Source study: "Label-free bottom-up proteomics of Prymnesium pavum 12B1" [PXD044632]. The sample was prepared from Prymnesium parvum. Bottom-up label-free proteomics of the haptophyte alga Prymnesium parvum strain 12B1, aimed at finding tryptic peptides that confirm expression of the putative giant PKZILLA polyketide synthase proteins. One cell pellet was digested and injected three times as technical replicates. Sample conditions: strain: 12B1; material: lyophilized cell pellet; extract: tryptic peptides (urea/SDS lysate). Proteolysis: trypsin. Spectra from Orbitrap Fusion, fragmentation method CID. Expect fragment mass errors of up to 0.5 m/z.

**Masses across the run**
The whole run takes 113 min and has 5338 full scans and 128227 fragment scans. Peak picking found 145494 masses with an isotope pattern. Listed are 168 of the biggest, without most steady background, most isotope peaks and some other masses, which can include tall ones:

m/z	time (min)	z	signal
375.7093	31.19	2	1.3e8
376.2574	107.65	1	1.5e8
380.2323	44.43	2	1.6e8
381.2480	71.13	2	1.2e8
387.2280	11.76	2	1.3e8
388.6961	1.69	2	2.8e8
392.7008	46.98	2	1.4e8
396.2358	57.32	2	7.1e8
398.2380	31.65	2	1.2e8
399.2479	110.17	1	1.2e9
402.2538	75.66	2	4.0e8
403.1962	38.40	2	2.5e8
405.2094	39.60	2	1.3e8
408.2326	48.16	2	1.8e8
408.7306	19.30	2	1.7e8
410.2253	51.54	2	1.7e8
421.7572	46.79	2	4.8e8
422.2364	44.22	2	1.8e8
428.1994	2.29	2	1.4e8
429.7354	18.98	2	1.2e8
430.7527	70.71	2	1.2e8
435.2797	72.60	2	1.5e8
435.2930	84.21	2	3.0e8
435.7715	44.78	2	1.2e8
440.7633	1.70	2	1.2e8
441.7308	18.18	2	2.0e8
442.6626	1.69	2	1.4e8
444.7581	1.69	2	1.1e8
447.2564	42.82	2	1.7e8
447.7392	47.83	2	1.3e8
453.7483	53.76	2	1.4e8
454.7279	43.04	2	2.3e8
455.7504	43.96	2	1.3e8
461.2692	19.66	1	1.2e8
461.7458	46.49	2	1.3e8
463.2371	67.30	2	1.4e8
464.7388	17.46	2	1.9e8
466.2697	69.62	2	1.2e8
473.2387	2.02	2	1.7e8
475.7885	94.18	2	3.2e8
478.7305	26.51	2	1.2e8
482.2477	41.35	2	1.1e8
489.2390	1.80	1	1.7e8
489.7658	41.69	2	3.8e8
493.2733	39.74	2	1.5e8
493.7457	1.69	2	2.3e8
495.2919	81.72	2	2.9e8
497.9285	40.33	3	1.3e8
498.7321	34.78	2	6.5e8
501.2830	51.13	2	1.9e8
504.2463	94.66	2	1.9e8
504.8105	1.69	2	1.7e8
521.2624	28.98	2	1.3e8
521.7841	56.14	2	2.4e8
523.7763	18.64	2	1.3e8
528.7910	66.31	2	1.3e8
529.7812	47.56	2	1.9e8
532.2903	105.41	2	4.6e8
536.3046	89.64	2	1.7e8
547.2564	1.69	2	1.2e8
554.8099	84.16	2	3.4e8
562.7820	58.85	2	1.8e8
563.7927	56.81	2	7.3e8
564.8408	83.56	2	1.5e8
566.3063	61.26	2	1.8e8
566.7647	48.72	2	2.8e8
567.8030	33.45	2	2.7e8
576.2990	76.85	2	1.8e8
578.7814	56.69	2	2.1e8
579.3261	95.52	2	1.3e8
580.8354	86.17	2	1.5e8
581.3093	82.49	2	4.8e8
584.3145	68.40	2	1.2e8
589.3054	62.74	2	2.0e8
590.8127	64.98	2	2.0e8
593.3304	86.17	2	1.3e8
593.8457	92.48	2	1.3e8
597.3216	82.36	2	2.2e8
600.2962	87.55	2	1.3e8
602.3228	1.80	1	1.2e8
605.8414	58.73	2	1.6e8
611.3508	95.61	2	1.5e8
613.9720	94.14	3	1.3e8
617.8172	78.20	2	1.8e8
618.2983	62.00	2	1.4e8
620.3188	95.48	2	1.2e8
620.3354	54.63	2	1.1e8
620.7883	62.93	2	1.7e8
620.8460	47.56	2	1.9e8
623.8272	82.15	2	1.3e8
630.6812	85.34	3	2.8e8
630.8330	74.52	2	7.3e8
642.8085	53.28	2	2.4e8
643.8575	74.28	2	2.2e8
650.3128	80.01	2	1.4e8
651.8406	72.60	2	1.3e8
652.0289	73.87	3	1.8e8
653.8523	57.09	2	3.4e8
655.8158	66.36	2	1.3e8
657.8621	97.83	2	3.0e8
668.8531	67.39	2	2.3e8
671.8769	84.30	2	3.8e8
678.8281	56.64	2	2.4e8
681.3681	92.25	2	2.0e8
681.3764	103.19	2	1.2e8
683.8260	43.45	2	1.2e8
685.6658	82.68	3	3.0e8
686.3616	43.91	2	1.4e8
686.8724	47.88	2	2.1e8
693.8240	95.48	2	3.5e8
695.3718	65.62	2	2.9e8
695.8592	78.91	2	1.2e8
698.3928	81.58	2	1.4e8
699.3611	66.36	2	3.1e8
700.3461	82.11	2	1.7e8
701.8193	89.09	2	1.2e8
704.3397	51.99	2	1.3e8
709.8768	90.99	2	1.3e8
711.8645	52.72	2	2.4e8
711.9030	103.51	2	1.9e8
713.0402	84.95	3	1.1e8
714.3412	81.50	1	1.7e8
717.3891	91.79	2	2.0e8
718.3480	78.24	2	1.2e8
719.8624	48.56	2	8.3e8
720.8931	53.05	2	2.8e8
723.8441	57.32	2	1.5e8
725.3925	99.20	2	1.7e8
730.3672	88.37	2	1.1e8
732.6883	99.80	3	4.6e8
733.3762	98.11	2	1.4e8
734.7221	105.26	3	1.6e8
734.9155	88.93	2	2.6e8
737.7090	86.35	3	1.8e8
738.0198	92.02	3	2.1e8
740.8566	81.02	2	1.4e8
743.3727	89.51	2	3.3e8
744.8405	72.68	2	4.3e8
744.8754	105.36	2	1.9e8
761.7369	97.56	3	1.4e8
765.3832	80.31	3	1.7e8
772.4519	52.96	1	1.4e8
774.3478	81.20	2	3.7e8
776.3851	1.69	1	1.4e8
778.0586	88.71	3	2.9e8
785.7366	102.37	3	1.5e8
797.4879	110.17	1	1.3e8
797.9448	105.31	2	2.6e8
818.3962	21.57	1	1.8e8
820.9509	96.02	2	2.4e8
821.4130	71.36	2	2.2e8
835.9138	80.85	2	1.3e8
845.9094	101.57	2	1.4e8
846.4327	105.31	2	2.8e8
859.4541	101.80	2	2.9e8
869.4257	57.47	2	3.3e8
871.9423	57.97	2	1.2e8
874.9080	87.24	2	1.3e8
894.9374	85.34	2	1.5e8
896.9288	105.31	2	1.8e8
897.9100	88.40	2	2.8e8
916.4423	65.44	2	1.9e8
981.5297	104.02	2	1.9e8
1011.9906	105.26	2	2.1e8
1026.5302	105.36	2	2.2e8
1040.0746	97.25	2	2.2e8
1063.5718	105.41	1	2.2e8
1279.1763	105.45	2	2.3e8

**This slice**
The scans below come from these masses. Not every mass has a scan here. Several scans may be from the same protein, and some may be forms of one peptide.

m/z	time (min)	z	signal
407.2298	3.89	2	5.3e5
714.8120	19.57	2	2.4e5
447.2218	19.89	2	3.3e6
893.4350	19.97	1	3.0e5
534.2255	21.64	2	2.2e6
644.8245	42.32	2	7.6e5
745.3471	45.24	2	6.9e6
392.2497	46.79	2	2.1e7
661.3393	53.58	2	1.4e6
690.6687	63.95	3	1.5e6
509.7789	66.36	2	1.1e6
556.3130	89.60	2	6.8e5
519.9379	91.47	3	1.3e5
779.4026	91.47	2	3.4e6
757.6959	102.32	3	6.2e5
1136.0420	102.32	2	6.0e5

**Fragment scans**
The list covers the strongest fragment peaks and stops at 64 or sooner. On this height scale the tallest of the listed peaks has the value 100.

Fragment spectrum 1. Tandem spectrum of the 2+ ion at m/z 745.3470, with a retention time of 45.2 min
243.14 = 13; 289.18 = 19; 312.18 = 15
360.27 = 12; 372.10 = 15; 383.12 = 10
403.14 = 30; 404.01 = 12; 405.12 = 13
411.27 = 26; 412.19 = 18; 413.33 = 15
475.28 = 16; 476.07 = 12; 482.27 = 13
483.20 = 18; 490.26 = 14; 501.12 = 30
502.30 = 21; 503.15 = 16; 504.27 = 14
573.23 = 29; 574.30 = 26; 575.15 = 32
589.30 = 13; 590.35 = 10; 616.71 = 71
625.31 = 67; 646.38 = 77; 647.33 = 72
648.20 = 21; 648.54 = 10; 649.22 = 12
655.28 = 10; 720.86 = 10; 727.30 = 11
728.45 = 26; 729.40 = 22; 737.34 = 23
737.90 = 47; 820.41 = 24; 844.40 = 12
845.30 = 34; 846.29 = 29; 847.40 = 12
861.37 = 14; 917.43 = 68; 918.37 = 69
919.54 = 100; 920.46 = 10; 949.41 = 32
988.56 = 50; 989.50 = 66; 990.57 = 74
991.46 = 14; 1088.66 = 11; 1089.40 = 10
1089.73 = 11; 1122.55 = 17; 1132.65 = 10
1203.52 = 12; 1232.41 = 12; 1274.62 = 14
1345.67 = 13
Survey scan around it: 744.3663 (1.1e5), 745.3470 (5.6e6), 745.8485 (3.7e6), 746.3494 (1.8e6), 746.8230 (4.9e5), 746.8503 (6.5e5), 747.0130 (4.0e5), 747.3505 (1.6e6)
Best hit: LEC[Carbamidomethyl]VAGDVGNDAAAK (prob. 99%)
From: Uncharacterized protein (AB1Y20_000018, A0AB34K4N4)
Peak assignments: 646.38 [y7]; 917.43 [y10]; 988.56 [y11]; 403.14 [b3]; 573.23 [b5]; 502.30 [b4]; 289.18 [y3]; 475.28 [y5]; 589.30 [y6]; 243.14 [b2]; 360.27 [y4]; 844.40 [b8]; 727.30 [b7-H2O]

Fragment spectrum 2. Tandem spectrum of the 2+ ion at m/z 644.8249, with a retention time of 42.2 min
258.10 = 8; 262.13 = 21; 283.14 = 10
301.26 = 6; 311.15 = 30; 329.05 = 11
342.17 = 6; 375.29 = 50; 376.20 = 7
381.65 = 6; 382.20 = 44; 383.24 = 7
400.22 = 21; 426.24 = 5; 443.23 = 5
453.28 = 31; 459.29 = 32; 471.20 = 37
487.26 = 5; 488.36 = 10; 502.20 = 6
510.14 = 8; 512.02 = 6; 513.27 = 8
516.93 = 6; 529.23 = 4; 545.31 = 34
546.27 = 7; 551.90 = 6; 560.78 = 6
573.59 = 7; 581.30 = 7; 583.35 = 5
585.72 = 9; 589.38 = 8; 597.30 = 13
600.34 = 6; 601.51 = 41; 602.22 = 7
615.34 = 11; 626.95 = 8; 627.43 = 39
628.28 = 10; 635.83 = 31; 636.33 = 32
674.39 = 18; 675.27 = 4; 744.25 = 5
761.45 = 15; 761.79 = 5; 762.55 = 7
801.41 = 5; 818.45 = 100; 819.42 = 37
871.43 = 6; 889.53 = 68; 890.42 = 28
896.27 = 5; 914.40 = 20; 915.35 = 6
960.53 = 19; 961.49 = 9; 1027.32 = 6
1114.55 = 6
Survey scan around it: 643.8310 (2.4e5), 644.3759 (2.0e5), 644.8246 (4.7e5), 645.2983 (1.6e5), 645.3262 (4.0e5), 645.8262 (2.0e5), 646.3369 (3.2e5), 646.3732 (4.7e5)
Best hit: EGAAAAGSEGIISR (prob. 99%)
From: Dynein axonemal intermediate chain 4 (AB1Y20_023715, A0AB34JE85)
Peak assignments: 818.45 [y8]; 889.53 [y9]; 375.29 [y3]; 382.20 [b5-H2O]; 471.20 [b6]; 819.42 [y8 iso1]; 545.31 [y5]; 635.83 [p-H2O++]; 453.28 [b6-H2O]; 311.15 [b4-H2O]; 890.42 [y9 iso1]; 262.13 [y2]; 400.22 [b5]; 914.40 [b11]; 960.53 [y10]; 674.39 [y6]; 761.45 [y7]; 597.30 [b8-H2O]; 615.34 [b8]; 329.05 [b4]; 488.36 [y4]; 961.49 [y10 iso1]; 258.10 [b3]; 383.24 [b5-H2O iso1]; 376.20 [y3 iso1]; 546.27 [y5 iso1]; 1114.55 [b13]; 551.90 [y12++]; 915.35 [b11 iso1]; 301.26 [a4]; 871.43 [y9-H2O]; 443.23 [a6]; 744.25 [b9]; 675.27 [y6 iso1]

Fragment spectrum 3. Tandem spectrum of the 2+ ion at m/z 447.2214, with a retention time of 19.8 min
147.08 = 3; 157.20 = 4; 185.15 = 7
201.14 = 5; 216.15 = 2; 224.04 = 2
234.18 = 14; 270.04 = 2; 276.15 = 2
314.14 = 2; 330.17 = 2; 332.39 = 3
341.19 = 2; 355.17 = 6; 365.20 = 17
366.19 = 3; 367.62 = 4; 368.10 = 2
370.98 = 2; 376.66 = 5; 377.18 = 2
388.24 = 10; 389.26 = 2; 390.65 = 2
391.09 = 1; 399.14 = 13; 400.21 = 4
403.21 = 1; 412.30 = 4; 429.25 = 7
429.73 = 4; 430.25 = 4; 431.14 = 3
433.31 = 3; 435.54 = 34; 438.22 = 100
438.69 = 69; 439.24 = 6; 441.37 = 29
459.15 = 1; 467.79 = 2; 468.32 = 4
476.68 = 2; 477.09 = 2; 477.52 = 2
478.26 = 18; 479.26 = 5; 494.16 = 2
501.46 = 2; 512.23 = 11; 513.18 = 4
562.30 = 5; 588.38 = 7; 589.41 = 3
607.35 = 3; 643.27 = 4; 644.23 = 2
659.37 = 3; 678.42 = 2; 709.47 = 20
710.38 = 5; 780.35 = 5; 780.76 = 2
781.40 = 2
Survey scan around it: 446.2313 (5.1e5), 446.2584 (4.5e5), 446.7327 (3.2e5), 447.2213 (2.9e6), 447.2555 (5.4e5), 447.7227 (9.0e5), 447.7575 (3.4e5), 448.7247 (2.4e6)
Best hit: QSAELMSK (prob. 99%)
From: Uncharacterized protein (AB1Y20_000018, A0AB34K4N4)
Peak assignments: 438.22 [p-H2O++]; 478.26 [y4]; 365.20 [y3]; 234.18 [y2]; 399.14 [b4-NH3]; 512.23 [b5-NH3]; 388.24 [a4]; 479.26 [y4 iso1]; 643.27 [b6-NH3]; 400.21 [b4-NH3 iso1]; 513.18 [b5-NH3 iso1]; 607.35 [y5]; 366.19 [y3 iso1]; 147.08 [y1]; 678.42 [y6]; 644.23 [b6-NH3 iso1]

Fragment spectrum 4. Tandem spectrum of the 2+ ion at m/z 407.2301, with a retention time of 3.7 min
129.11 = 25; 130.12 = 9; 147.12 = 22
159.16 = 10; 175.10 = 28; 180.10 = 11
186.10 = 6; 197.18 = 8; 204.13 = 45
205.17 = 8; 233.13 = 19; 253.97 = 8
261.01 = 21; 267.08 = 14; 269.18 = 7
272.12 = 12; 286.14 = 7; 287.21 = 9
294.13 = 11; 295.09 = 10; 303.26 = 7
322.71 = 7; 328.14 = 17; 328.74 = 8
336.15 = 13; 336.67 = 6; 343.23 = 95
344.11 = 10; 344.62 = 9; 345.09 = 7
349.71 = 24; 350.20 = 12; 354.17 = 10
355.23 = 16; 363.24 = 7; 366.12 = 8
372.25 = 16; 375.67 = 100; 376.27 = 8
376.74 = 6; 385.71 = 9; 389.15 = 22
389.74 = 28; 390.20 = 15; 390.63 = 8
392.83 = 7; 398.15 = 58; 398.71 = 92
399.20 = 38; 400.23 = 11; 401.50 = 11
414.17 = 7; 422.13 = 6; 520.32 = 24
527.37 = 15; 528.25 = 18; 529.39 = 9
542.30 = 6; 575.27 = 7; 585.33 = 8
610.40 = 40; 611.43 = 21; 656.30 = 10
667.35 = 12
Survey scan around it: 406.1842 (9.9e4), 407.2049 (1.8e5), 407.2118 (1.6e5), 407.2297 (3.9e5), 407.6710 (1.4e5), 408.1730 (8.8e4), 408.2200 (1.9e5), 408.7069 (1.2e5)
Best hit: GASALAAPR (prob. 85%) / RPGLADGK (prob. 5%)
From: Uncharacterized protein (AB1Y20_001498, A0AB34K7X7)
Peak assignments under the best match: 343.23 [y3]; 398.71 [p-H2O++]; 175.10 [y1]; 129.11 [b2]; 527.37 [y5]; 272.12 [y2]; 287.21 [b4]; 414.17 [y4]; 269.18 [b4-H2O]; 542.30 [b7]

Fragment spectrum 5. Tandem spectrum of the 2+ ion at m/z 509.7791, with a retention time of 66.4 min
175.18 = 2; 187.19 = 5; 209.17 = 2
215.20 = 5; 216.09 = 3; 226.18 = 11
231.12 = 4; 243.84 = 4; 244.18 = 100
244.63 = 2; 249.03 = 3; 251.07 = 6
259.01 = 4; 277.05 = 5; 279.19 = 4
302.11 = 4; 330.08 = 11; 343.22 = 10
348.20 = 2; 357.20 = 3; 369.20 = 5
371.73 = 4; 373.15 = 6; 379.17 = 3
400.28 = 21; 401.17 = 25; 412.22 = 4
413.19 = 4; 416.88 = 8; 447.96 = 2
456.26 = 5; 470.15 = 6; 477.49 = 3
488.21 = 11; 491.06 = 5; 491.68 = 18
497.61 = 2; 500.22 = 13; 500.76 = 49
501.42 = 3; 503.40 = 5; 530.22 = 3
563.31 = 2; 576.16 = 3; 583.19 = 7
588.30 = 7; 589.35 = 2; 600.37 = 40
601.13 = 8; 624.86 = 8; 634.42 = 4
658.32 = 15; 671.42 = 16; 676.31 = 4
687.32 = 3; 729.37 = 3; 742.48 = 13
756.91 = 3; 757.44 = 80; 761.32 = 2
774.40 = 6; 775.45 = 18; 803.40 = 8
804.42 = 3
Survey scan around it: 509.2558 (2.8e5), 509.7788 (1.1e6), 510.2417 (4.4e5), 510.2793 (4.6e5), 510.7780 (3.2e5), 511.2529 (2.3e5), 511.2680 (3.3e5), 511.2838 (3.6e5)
Best hit: EFAASLGVPK (prob. 99%)
From: Dihydrolipoamide acetyltransferase component of pyruvate dehydrogenase complex (AB1Y20_007588, A0AB34IVB1)
Peak assignments: 244.18 [y2]; 757.44 [b8-H2O]; 500.76 [p-H2O++]; 600.37 [y6]; 401.17 [b4-H2O]; 400.28 [y4]; 775.45 [b8]; 671.42 [y7]; 658.32 [b7-H2O]; 742.48 [y8]; 330.08 [b3-H2O]; 226.18 [y2-H2O]; 488.21 [b5-H2O]; 343.22 [y3]; 277.05 [b2]; 676.31 [b7]; 348.20 [b3]

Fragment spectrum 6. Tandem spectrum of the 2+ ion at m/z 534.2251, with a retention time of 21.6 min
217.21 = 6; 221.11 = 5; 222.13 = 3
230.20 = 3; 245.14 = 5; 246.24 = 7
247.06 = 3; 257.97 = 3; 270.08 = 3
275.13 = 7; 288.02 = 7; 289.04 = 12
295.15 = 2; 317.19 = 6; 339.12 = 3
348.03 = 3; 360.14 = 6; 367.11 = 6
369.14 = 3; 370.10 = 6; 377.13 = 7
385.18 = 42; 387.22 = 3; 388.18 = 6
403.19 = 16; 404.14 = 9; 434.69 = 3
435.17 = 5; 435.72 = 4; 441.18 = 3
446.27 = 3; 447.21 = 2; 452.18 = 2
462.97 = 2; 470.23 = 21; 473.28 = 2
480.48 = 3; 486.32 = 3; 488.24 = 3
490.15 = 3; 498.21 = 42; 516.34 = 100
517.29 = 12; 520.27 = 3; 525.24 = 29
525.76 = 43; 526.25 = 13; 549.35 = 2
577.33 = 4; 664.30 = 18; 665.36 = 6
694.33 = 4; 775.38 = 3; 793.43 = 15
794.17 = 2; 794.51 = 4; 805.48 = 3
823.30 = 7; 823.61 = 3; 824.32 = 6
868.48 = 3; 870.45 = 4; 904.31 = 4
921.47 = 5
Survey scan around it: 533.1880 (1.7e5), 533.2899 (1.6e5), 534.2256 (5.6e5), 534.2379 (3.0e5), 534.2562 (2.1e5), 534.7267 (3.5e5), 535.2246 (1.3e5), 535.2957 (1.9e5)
Best hit: C[Carbamidomethyl]NESMEAVK (prob. 99%)
From: Uncharacterized protein (AB1Y20_000018, A0AB34K4N4)
Peak assignments: 525.24 [p-H2O++]; 664.30 [y6]; 793.43 [y7]; 289.04 [y5++]; 404.14 [b3]; 275.13 [b2]; 246.24 [y2]; 665.36 [y6 iso1]; 317.19 [y3]; 921.47 [b8]; 577.33 [y5]; 904.31 [b8-NH3]; 387.22 [b3-NH3]; 446.27 [y4]; 775.38 [y7-H2O]

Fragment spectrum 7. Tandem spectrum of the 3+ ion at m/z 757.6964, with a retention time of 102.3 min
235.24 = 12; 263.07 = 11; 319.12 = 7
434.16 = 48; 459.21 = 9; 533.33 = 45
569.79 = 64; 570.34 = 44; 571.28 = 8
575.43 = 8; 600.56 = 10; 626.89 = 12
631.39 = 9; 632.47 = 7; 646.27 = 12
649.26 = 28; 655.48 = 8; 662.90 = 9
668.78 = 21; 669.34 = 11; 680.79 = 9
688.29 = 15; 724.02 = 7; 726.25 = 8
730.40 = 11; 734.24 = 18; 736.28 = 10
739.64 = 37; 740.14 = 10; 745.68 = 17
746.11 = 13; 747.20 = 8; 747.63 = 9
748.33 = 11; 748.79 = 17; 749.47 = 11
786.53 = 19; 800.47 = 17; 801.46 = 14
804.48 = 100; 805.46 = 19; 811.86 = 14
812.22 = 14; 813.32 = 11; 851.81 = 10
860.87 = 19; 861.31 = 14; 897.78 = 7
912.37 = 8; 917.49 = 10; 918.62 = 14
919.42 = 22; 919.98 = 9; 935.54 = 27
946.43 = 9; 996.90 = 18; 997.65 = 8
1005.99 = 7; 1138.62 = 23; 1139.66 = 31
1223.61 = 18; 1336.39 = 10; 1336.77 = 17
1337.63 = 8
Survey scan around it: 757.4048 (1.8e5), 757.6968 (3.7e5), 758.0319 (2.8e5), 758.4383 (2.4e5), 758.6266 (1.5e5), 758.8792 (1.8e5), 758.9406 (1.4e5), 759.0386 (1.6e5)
Best hit: FLTTGEPM[Oxidation]SEGGLMGTLVDTAK (prob. 99%)
From: Uncharacterized protein (AB1Y20_000018, A0AB34K4N4)
Peak assignments: 804.48 [y8]; 434.16 [y4]; 533.33 [y5]; 649.26 [b6]; 935.54 [y9]; 919.42 [b18++]; 668.78 [b13++]; 805.46 [y8 iso1]; 1223.61 [b12]; 734.24 [b14++]; 1336.77 [b13]; 812.22 [y16++]; 646.27 [y13++ or y6]; 730.40 [y7-NH3]; 917.49 [y9-H2O]; 631.39 [b6-H2O]; 1337.63 [b13 iso1]; 1005.99 [y20++]; 319.12 [y3]

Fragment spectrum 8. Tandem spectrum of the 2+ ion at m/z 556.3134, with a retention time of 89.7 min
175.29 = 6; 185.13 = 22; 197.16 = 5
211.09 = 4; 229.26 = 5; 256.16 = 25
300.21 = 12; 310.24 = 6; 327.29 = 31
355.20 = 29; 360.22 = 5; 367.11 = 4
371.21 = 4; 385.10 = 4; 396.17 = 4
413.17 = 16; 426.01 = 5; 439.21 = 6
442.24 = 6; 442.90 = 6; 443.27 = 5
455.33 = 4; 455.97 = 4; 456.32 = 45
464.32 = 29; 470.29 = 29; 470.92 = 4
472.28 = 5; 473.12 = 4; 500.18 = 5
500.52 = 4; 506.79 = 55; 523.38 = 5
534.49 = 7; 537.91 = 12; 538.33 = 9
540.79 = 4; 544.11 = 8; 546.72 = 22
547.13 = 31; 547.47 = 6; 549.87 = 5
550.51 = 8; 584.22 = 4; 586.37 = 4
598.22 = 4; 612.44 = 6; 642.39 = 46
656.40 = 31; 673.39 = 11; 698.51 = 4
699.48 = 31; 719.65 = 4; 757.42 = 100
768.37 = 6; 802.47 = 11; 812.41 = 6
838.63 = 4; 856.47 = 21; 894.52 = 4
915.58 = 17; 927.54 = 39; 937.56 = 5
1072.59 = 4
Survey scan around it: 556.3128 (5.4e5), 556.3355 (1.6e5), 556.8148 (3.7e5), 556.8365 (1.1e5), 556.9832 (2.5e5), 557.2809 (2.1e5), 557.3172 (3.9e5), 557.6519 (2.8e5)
Best hit: LDAVAWPALR (prob. 98%)
From: Methyltransferase type 11 domain-containing protein (AB1Y20_002951, A0AB34JCE1)
Peak assignments: 642.39 [y5]; 456.32 [y4]; 547.13 [p-H2O++]; 656.40 [b6]; 470.29 [b5]; 300.21 [b3]; 812.41 [y7]; 439.21 [y4-NH3]; 175.29 [y1]; 229.26 [b2]; 937.56 [b9]; 211.09 [b2-H2O]; 371.21 [a4]

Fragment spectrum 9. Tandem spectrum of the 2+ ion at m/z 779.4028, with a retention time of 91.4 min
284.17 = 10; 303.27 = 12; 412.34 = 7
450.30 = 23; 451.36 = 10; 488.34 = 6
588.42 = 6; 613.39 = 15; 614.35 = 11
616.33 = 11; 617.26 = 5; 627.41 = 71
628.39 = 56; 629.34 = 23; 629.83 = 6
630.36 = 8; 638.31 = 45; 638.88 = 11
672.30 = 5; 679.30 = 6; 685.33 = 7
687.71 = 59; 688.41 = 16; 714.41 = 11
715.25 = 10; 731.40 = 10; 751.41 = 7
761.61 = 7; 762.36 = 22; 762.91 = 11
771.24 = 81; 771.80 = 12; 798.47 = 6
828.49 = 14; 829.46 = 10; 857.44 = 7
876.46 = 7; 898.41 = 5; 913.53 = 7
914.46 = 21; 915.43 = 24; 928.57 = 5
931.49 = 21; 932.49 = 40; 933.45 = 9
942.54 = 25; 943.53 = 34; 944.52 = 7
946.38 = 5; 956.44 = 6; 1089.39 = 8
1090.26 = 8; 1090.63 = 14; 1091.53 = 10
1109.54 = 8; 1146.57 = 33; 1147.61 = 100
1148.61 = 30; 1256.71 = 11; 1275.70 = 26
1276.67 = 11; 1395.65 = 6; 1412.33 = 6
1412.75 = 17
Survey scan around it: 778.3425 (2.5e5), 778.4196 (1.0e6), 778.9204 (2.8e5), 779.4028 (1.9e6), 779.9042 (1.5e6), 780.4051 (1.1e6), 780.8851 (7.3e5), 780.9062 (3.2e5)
Best hit: LAVQGFNNTYFGVK (prob. 99%)
From: Uncharacterized protein (AB1Y20_000018, A0AB34K4N4)
Peak assignments: 687.71 [y12++]; 1146.57 [y10]; 942.54 [y8]; 450.30 [y4]; 613.39 [y5]; 828.49 [y7]; 1090.63 [b10-H2O]; 303.27 [y3]; 616.33 [b6]; 714.41 [y6]; 1256.71 [y11-H2O]; 284.17 [b3]; 412.34 [b4]; 588.42 [a6]; 928.57 [b9-NH3]; 617.26 [b6 iso1]

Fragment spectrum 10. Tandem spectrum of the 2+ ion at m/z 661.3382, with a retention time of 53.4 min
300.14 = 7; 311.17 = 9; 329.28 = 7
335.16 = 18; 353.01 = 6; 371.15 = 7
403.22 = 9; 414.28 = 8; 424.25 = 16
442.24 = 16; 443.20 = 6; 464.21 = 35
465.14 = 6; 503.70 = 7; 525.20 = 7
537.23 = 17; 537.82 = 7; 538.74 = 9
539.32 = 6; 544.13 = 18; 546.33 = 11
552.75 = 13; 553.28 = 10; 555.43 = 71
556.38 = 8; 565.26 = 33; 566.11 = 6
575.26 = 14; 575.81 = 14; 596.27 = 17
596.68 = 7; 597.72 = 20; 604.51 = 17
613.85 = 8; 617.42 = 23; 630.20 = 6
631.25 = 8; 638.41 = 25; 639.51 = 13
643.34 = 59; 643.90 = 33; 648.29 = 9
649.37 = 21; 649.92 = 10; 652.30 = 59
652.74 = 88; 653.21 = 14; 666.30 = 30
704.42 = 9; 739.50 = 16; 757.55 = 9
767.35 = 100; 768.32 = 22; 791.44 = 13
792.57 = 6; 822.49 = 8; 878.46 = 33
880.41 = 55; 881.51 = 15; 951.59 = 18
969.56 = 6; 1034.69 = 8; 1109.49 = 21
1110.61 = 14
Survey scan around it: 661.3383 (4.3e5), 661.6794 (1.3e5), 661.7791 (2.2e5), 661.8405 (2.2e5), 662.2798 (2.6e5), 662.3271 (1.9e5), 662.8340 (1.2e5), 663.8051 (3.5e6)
Best hit: VLSAALTTTEC[Carbamidomethyl]R (prob. 99%)
From: Adenylate kinase (AB1Y20_007253, A0AB34IX09)
Peak assignments: 767.35 [y6]; 652.74 [p-H2O++]; 555.43 [b6 or y10++]; 880.41 [y7]; 464.21 [y3]; 565.26 [y4]; 666.30 [y5]; 638.41 [b7-H2O]; 768.32 [y6 iso1]; 1109.49 [y10]; 649.37 [y5-NH3]; 335.16 [y2]; 951.59 [y8]; 739.50 [b8-H2O]; 424.25 [b5-H2O]; 442.24 [b5]; 881.51 [y7 iso1]; 1110.61 [y10 iso1]; 639.51 [b7-H2O iso1]; 757.55 [b8]; 648.29 [y5-H2O]; 414.28 [a5]; 300.14 [b3]; 371.15 [b4]; 443.20 [b5 iso1]; 969.56 [b10-H2O]; 465.14 [y3 iso1]; 566.11 [y4 iso1]

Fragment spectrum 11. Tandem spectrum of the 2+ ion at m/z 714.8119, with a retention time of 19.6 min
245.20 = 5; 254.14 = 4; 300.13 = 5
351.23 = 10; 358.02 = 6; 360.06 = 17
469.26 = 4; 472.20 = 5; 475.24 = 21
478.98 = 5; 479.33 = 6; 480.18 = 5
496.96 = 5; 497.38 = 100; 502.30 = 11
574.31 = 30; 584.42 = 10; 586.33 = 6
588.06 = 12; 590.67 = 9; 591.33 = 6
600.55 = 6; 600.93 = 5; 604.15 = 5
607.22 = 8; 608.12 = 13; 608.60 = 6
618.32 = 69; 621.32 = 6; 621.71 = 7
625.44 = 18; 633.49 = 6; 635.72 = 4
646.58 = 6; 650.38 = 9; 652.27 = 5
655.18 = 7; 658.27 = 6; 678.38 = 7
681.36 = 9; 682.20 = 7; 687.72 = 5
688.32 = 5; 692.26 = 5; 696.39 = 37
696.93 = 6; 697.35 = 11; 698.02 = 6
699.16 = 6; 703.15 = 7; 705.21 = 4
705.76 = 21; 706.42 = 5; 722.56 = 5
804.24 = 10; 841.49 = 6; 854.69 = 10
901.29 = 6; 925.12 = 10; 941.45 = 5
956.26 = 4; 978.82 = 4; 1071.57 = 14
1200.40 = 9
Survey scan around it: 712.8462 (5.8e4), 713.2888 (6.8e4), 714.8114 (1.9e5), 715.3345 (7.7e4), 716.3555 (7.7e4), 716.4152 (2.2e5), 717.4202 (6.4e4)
Best hit: [Acetyl]-ADEDDESQPPRK (prob. 99%)
From: Adenylate kinase (AB1Y20_007253, A0AB34IX09)
Peak assignments: 497.38 [y4]; 705.76 [p-H2O++]; 625.44 [y5]; 1071.57 [y9]; 588.06 [b5]; 804.24 [b7]; 1200.40 [y10]; 479.33 [y4-H2O]; 841.49 [y7]; 699.16 [b6-H2O]; 358.02 [b3]; 658.27 [y11++]; 600.93 [y10++]

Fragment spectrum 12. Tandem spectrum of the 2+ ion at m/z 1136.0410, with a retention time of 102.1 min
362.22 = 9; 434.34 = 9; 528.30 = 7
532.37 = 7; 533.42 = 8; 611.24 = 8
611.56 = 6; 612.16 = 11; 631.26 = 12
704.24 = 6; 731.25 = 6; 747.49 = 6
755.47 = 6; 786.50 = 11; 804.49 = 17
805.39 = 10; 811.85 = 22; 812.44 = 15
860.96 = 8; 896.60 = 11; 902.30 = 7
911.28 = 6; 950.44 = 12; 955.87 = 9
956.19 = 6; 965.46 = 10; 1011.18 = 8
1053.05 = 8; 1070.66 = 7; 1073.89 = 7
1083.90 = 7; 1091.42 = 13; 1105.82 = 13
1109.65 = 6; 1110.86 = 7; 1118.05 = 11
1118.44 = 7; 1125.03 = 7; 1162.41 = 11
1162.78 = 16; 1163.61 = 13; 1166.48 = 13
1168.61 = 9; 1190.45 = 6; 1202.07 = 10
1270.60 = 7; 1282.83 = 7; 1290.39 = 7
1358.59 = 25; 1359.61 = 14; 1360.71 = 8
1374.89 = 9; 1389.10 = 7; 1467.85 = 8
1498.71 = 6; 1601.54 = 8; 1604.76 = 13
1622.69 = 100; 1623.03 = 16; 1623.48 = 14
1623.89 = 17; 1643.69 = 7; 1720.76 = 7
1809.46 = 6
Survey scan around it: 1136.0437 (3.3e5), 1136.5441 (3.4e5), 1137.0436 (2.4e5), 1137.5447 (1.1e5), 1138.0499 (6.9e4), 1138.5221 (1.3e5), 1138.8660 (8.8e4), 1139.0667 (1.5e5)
The same neutral mass as scan 7, in a different charge state and at about the same time. Shared peaks include that scan's y4, y5, y8 and y16++.
Best hit: FLTTGEPM[Oxidation]SEGGLMGTLVDTAK (prob. 90%)
From: Uncharacterized protein (AB1Y20_000018, A0AB34K4N4)
Peak assignments: 1622.69 [y16]; 811.85 [y16++]; 804.49 [y8]; 1162.78 [y12]; 1105.82 [y11]; 1163.61 [y12 iso1]; 1604.76 [y16-H2O]; 1091.42 [b10-H2O]; 1166.48 [b11]; 631.26 [b6-H2O]; 786.50 [y8-H2O]; 805.39 [y8 iso1]; 434.34 [y4]; 955.87 [y19++]; 362.22 [b3]; 533.42 [y5]; 1467.85 [b14]; 1720.76 [b17-H2O]; 1109.65 [b10]; 747.49 [y7]

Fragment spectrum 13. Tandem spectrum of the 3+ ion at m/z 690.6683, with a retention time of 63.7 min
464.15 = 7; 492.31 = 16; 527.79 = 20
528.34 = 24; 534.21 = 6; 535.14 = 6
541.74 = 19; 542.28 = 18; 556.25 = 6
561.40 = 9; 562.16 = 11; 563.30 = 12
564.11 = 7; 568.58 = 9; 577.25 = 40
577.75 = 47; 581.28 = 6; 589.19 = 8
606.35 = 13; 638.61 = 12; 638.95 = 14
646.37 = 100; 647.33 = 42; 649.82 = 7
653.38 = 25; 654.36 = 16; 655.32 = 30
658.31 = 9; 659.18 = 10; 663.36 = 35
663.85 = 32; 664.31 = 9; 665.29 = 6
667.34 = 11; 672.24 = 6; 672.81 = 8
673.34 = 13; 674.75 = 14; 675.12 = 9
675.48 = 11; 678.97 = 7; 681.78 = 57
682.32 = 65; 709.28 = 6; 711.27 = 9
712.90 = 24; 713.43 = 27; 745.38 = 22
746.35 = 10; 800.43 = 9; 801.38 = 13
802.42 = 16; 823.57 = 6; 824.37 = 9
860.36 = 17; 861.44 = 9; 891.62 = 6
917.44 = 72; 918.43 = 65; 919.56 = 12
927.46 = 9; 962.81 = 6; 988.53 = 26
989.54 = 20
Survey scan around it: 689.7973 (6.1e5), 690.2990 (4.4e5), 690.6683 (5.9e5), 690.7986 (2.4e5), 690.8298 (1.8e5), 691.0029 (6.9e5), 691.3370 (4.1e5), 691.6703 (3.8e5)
Against scan 1, the neutral mass is about 580.30 Da heavier. The peaks in common include scan 1's y6, y7, y10 and y11.
Best hit: VGPGNRLEC[Carbamidomethyl]VAGDVGNDAAAK (prob. 99%)
From: Uncharacterized protein (AB1Y20_000018, A0AB34K4N4)
Peak assignments: 646.37 [y7]; 917.44 [y10]; 577.75 [b11++]; 647.33 [y7 iso1]; 663.36 [b13++]; 988.53 [y11]; 712.90 [b14++]; 745.38 [y8]; 989.54 [y11 iso1]; 541.74 [b10++]; 860.36 [y9]; 492.31 [b9++]; 563.30 [b6-H2O]; 746.35 [y8 iso1]; 861.44 [y9 iso1]; 589.19 [y6]; 581.28 [b6]; 891.62 [b18++]

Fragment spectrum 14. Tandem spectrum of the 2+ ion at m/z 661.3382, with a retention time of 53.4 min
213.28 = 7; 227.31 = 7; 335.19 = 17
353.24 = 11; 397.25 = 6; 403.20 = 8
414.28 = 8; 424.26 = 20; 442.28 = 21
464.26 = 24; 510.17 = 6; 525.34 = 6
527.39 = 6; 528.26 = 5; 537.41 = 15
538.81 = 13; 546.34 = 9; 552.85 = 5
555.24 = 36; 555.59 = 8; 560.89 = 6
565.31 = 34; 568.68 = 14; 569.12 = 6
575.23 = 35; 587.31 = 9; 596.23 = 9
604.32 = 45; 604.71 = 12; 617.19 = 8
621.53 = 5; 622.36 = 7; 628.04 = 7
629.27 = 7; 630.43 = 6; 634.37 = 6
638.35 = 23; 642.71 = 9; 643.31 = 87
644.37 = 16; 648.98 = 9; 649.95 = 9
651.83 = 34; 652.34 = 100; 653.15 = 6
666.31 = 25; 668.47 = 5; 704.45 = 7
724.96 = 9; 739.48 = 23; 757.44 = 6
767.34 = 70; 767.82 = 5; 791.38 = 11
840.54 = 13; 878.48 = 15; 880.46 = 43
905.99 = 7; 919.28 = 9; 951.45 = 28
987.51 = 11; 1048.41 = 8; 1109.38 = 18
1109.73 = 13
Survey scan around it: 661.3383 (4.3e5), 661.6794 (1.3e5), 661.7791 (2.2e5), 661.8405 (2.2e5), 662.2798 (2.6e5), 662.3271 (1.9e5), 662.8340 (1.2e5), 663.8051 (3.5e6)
Same precursor as scan 10 and at about the same time. Recurring here: that scan's b8, y2, y3, y4, y5, y6, y7 and y8.
Best hit: VLSAALTTTEC[Carbamidomethyl]R (prob. 99%)
From: Adenylate kinase (AB1Y20_007253, A0AB34IX09)
Peak assignments: 652.34 [p-H2O++]; 767.34 [y6]; 880.46 [y7]; 555.24 [y10++ or b6]; 565.31 [y4]; 951.45 [y8]; 666.31 [y5]; 464.26 [y3]; 638.35 [b7-H2O]; 739.48 [b8-H2O]; 442.28 [b5]; 424.26 [b5-H2O]; 335.19 [y2]; 537.41 [b6-H2O]; 840.54 [b9-H2O]; 353.24 [b4-H2O]; 987.51 [b10]; 546.34 [y10-H2O++]; 414.28 [a5]; 213.28 [b2]; 527.39 [a6]; 757.44 [b8]

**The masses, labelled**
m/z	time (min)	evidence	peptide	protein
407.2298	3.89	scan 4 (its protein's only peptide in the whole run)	GASALAAPR	Uncharacterized protein (A0AB34K7X7) (rests on one peptide)
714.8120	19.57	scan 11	[Acetyl]-ADEDDESQPPRK	Adenylate kinase (A0AB34IX09)
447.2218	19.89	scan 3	QSAELMSK	Uncharacterized protein (A0AB34K4N4)
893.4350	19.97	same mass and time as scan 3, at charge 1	QSAELMSK	Uncharacterized protein (A0AB34K4N4)
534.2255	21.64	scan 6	C[Carbamidomethyl]NESMEAVK	Uncharacterized protein (A0AB34K4N4)
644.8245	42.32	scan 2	EGAAAAGSEGIISR	Dynein axonemal intermediate chain 4 (A0AB34JE85)
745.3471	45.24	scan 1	LEC[Carbamidomethyl]VAGDVGNDAAAK	Uncharacterized protein (A0AB34K4N4)
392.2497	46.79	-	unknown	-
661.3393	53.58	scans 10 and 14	VLSAALTTTEC[Carbamidomethyl]R	Adenylate kinase (A0AB34IX09)
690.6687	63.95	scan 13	VGPGNRLEC[Carbamidomethyl]VAGDVGNDAAAK	Uncharacterized protein (A0AB34K4N4)
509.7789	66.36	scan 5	EFAASLGVPK	Dihydrolipoamide acetyltransferase component of pyruvate dehydrogenase complex (A0AB34IVB1)
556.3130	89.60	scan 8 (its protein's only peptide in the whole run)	LDAVAWPALR	Methyltransferase type 11 domain-containing protein (A0AB34JCE1) (rests on one peptide)
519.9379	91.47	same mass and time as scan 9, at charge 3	LAVQGFNNTYFGVK	Uncharacterized protein (A0AB34K4N4)
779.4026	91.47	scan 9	LAVQGFNNTYFGVK	Uncharacterized protein (A0AB34K4N4)
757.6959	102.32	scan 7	FLTTGEPM[Oxidation]SEGGLMGTLVDTAK	Uncharacterized protein (A0AB34K4N4)
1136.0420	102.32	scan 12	FLTTGEPM[Oxidation]SEGGLMGTLVDTAK	Uncharacterized protein (A0AB34K4N4)

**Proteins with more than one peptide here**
- Scans 1, 3, 6, 7, 9, 12 and 13: 6 peptides of Uncharacterized protein (AB1Y20_000018, A0AB34K4N4). These scans cover residues 157-177, 185-198 and 277-315 of its 388 residues.
- Scans 10, 11 and 14: 2 peptides of Adenylate kinase (AB1Y20_007253, A0AB34IX09). These scans cover residues 2-13 and 399-410 of its 664 residues.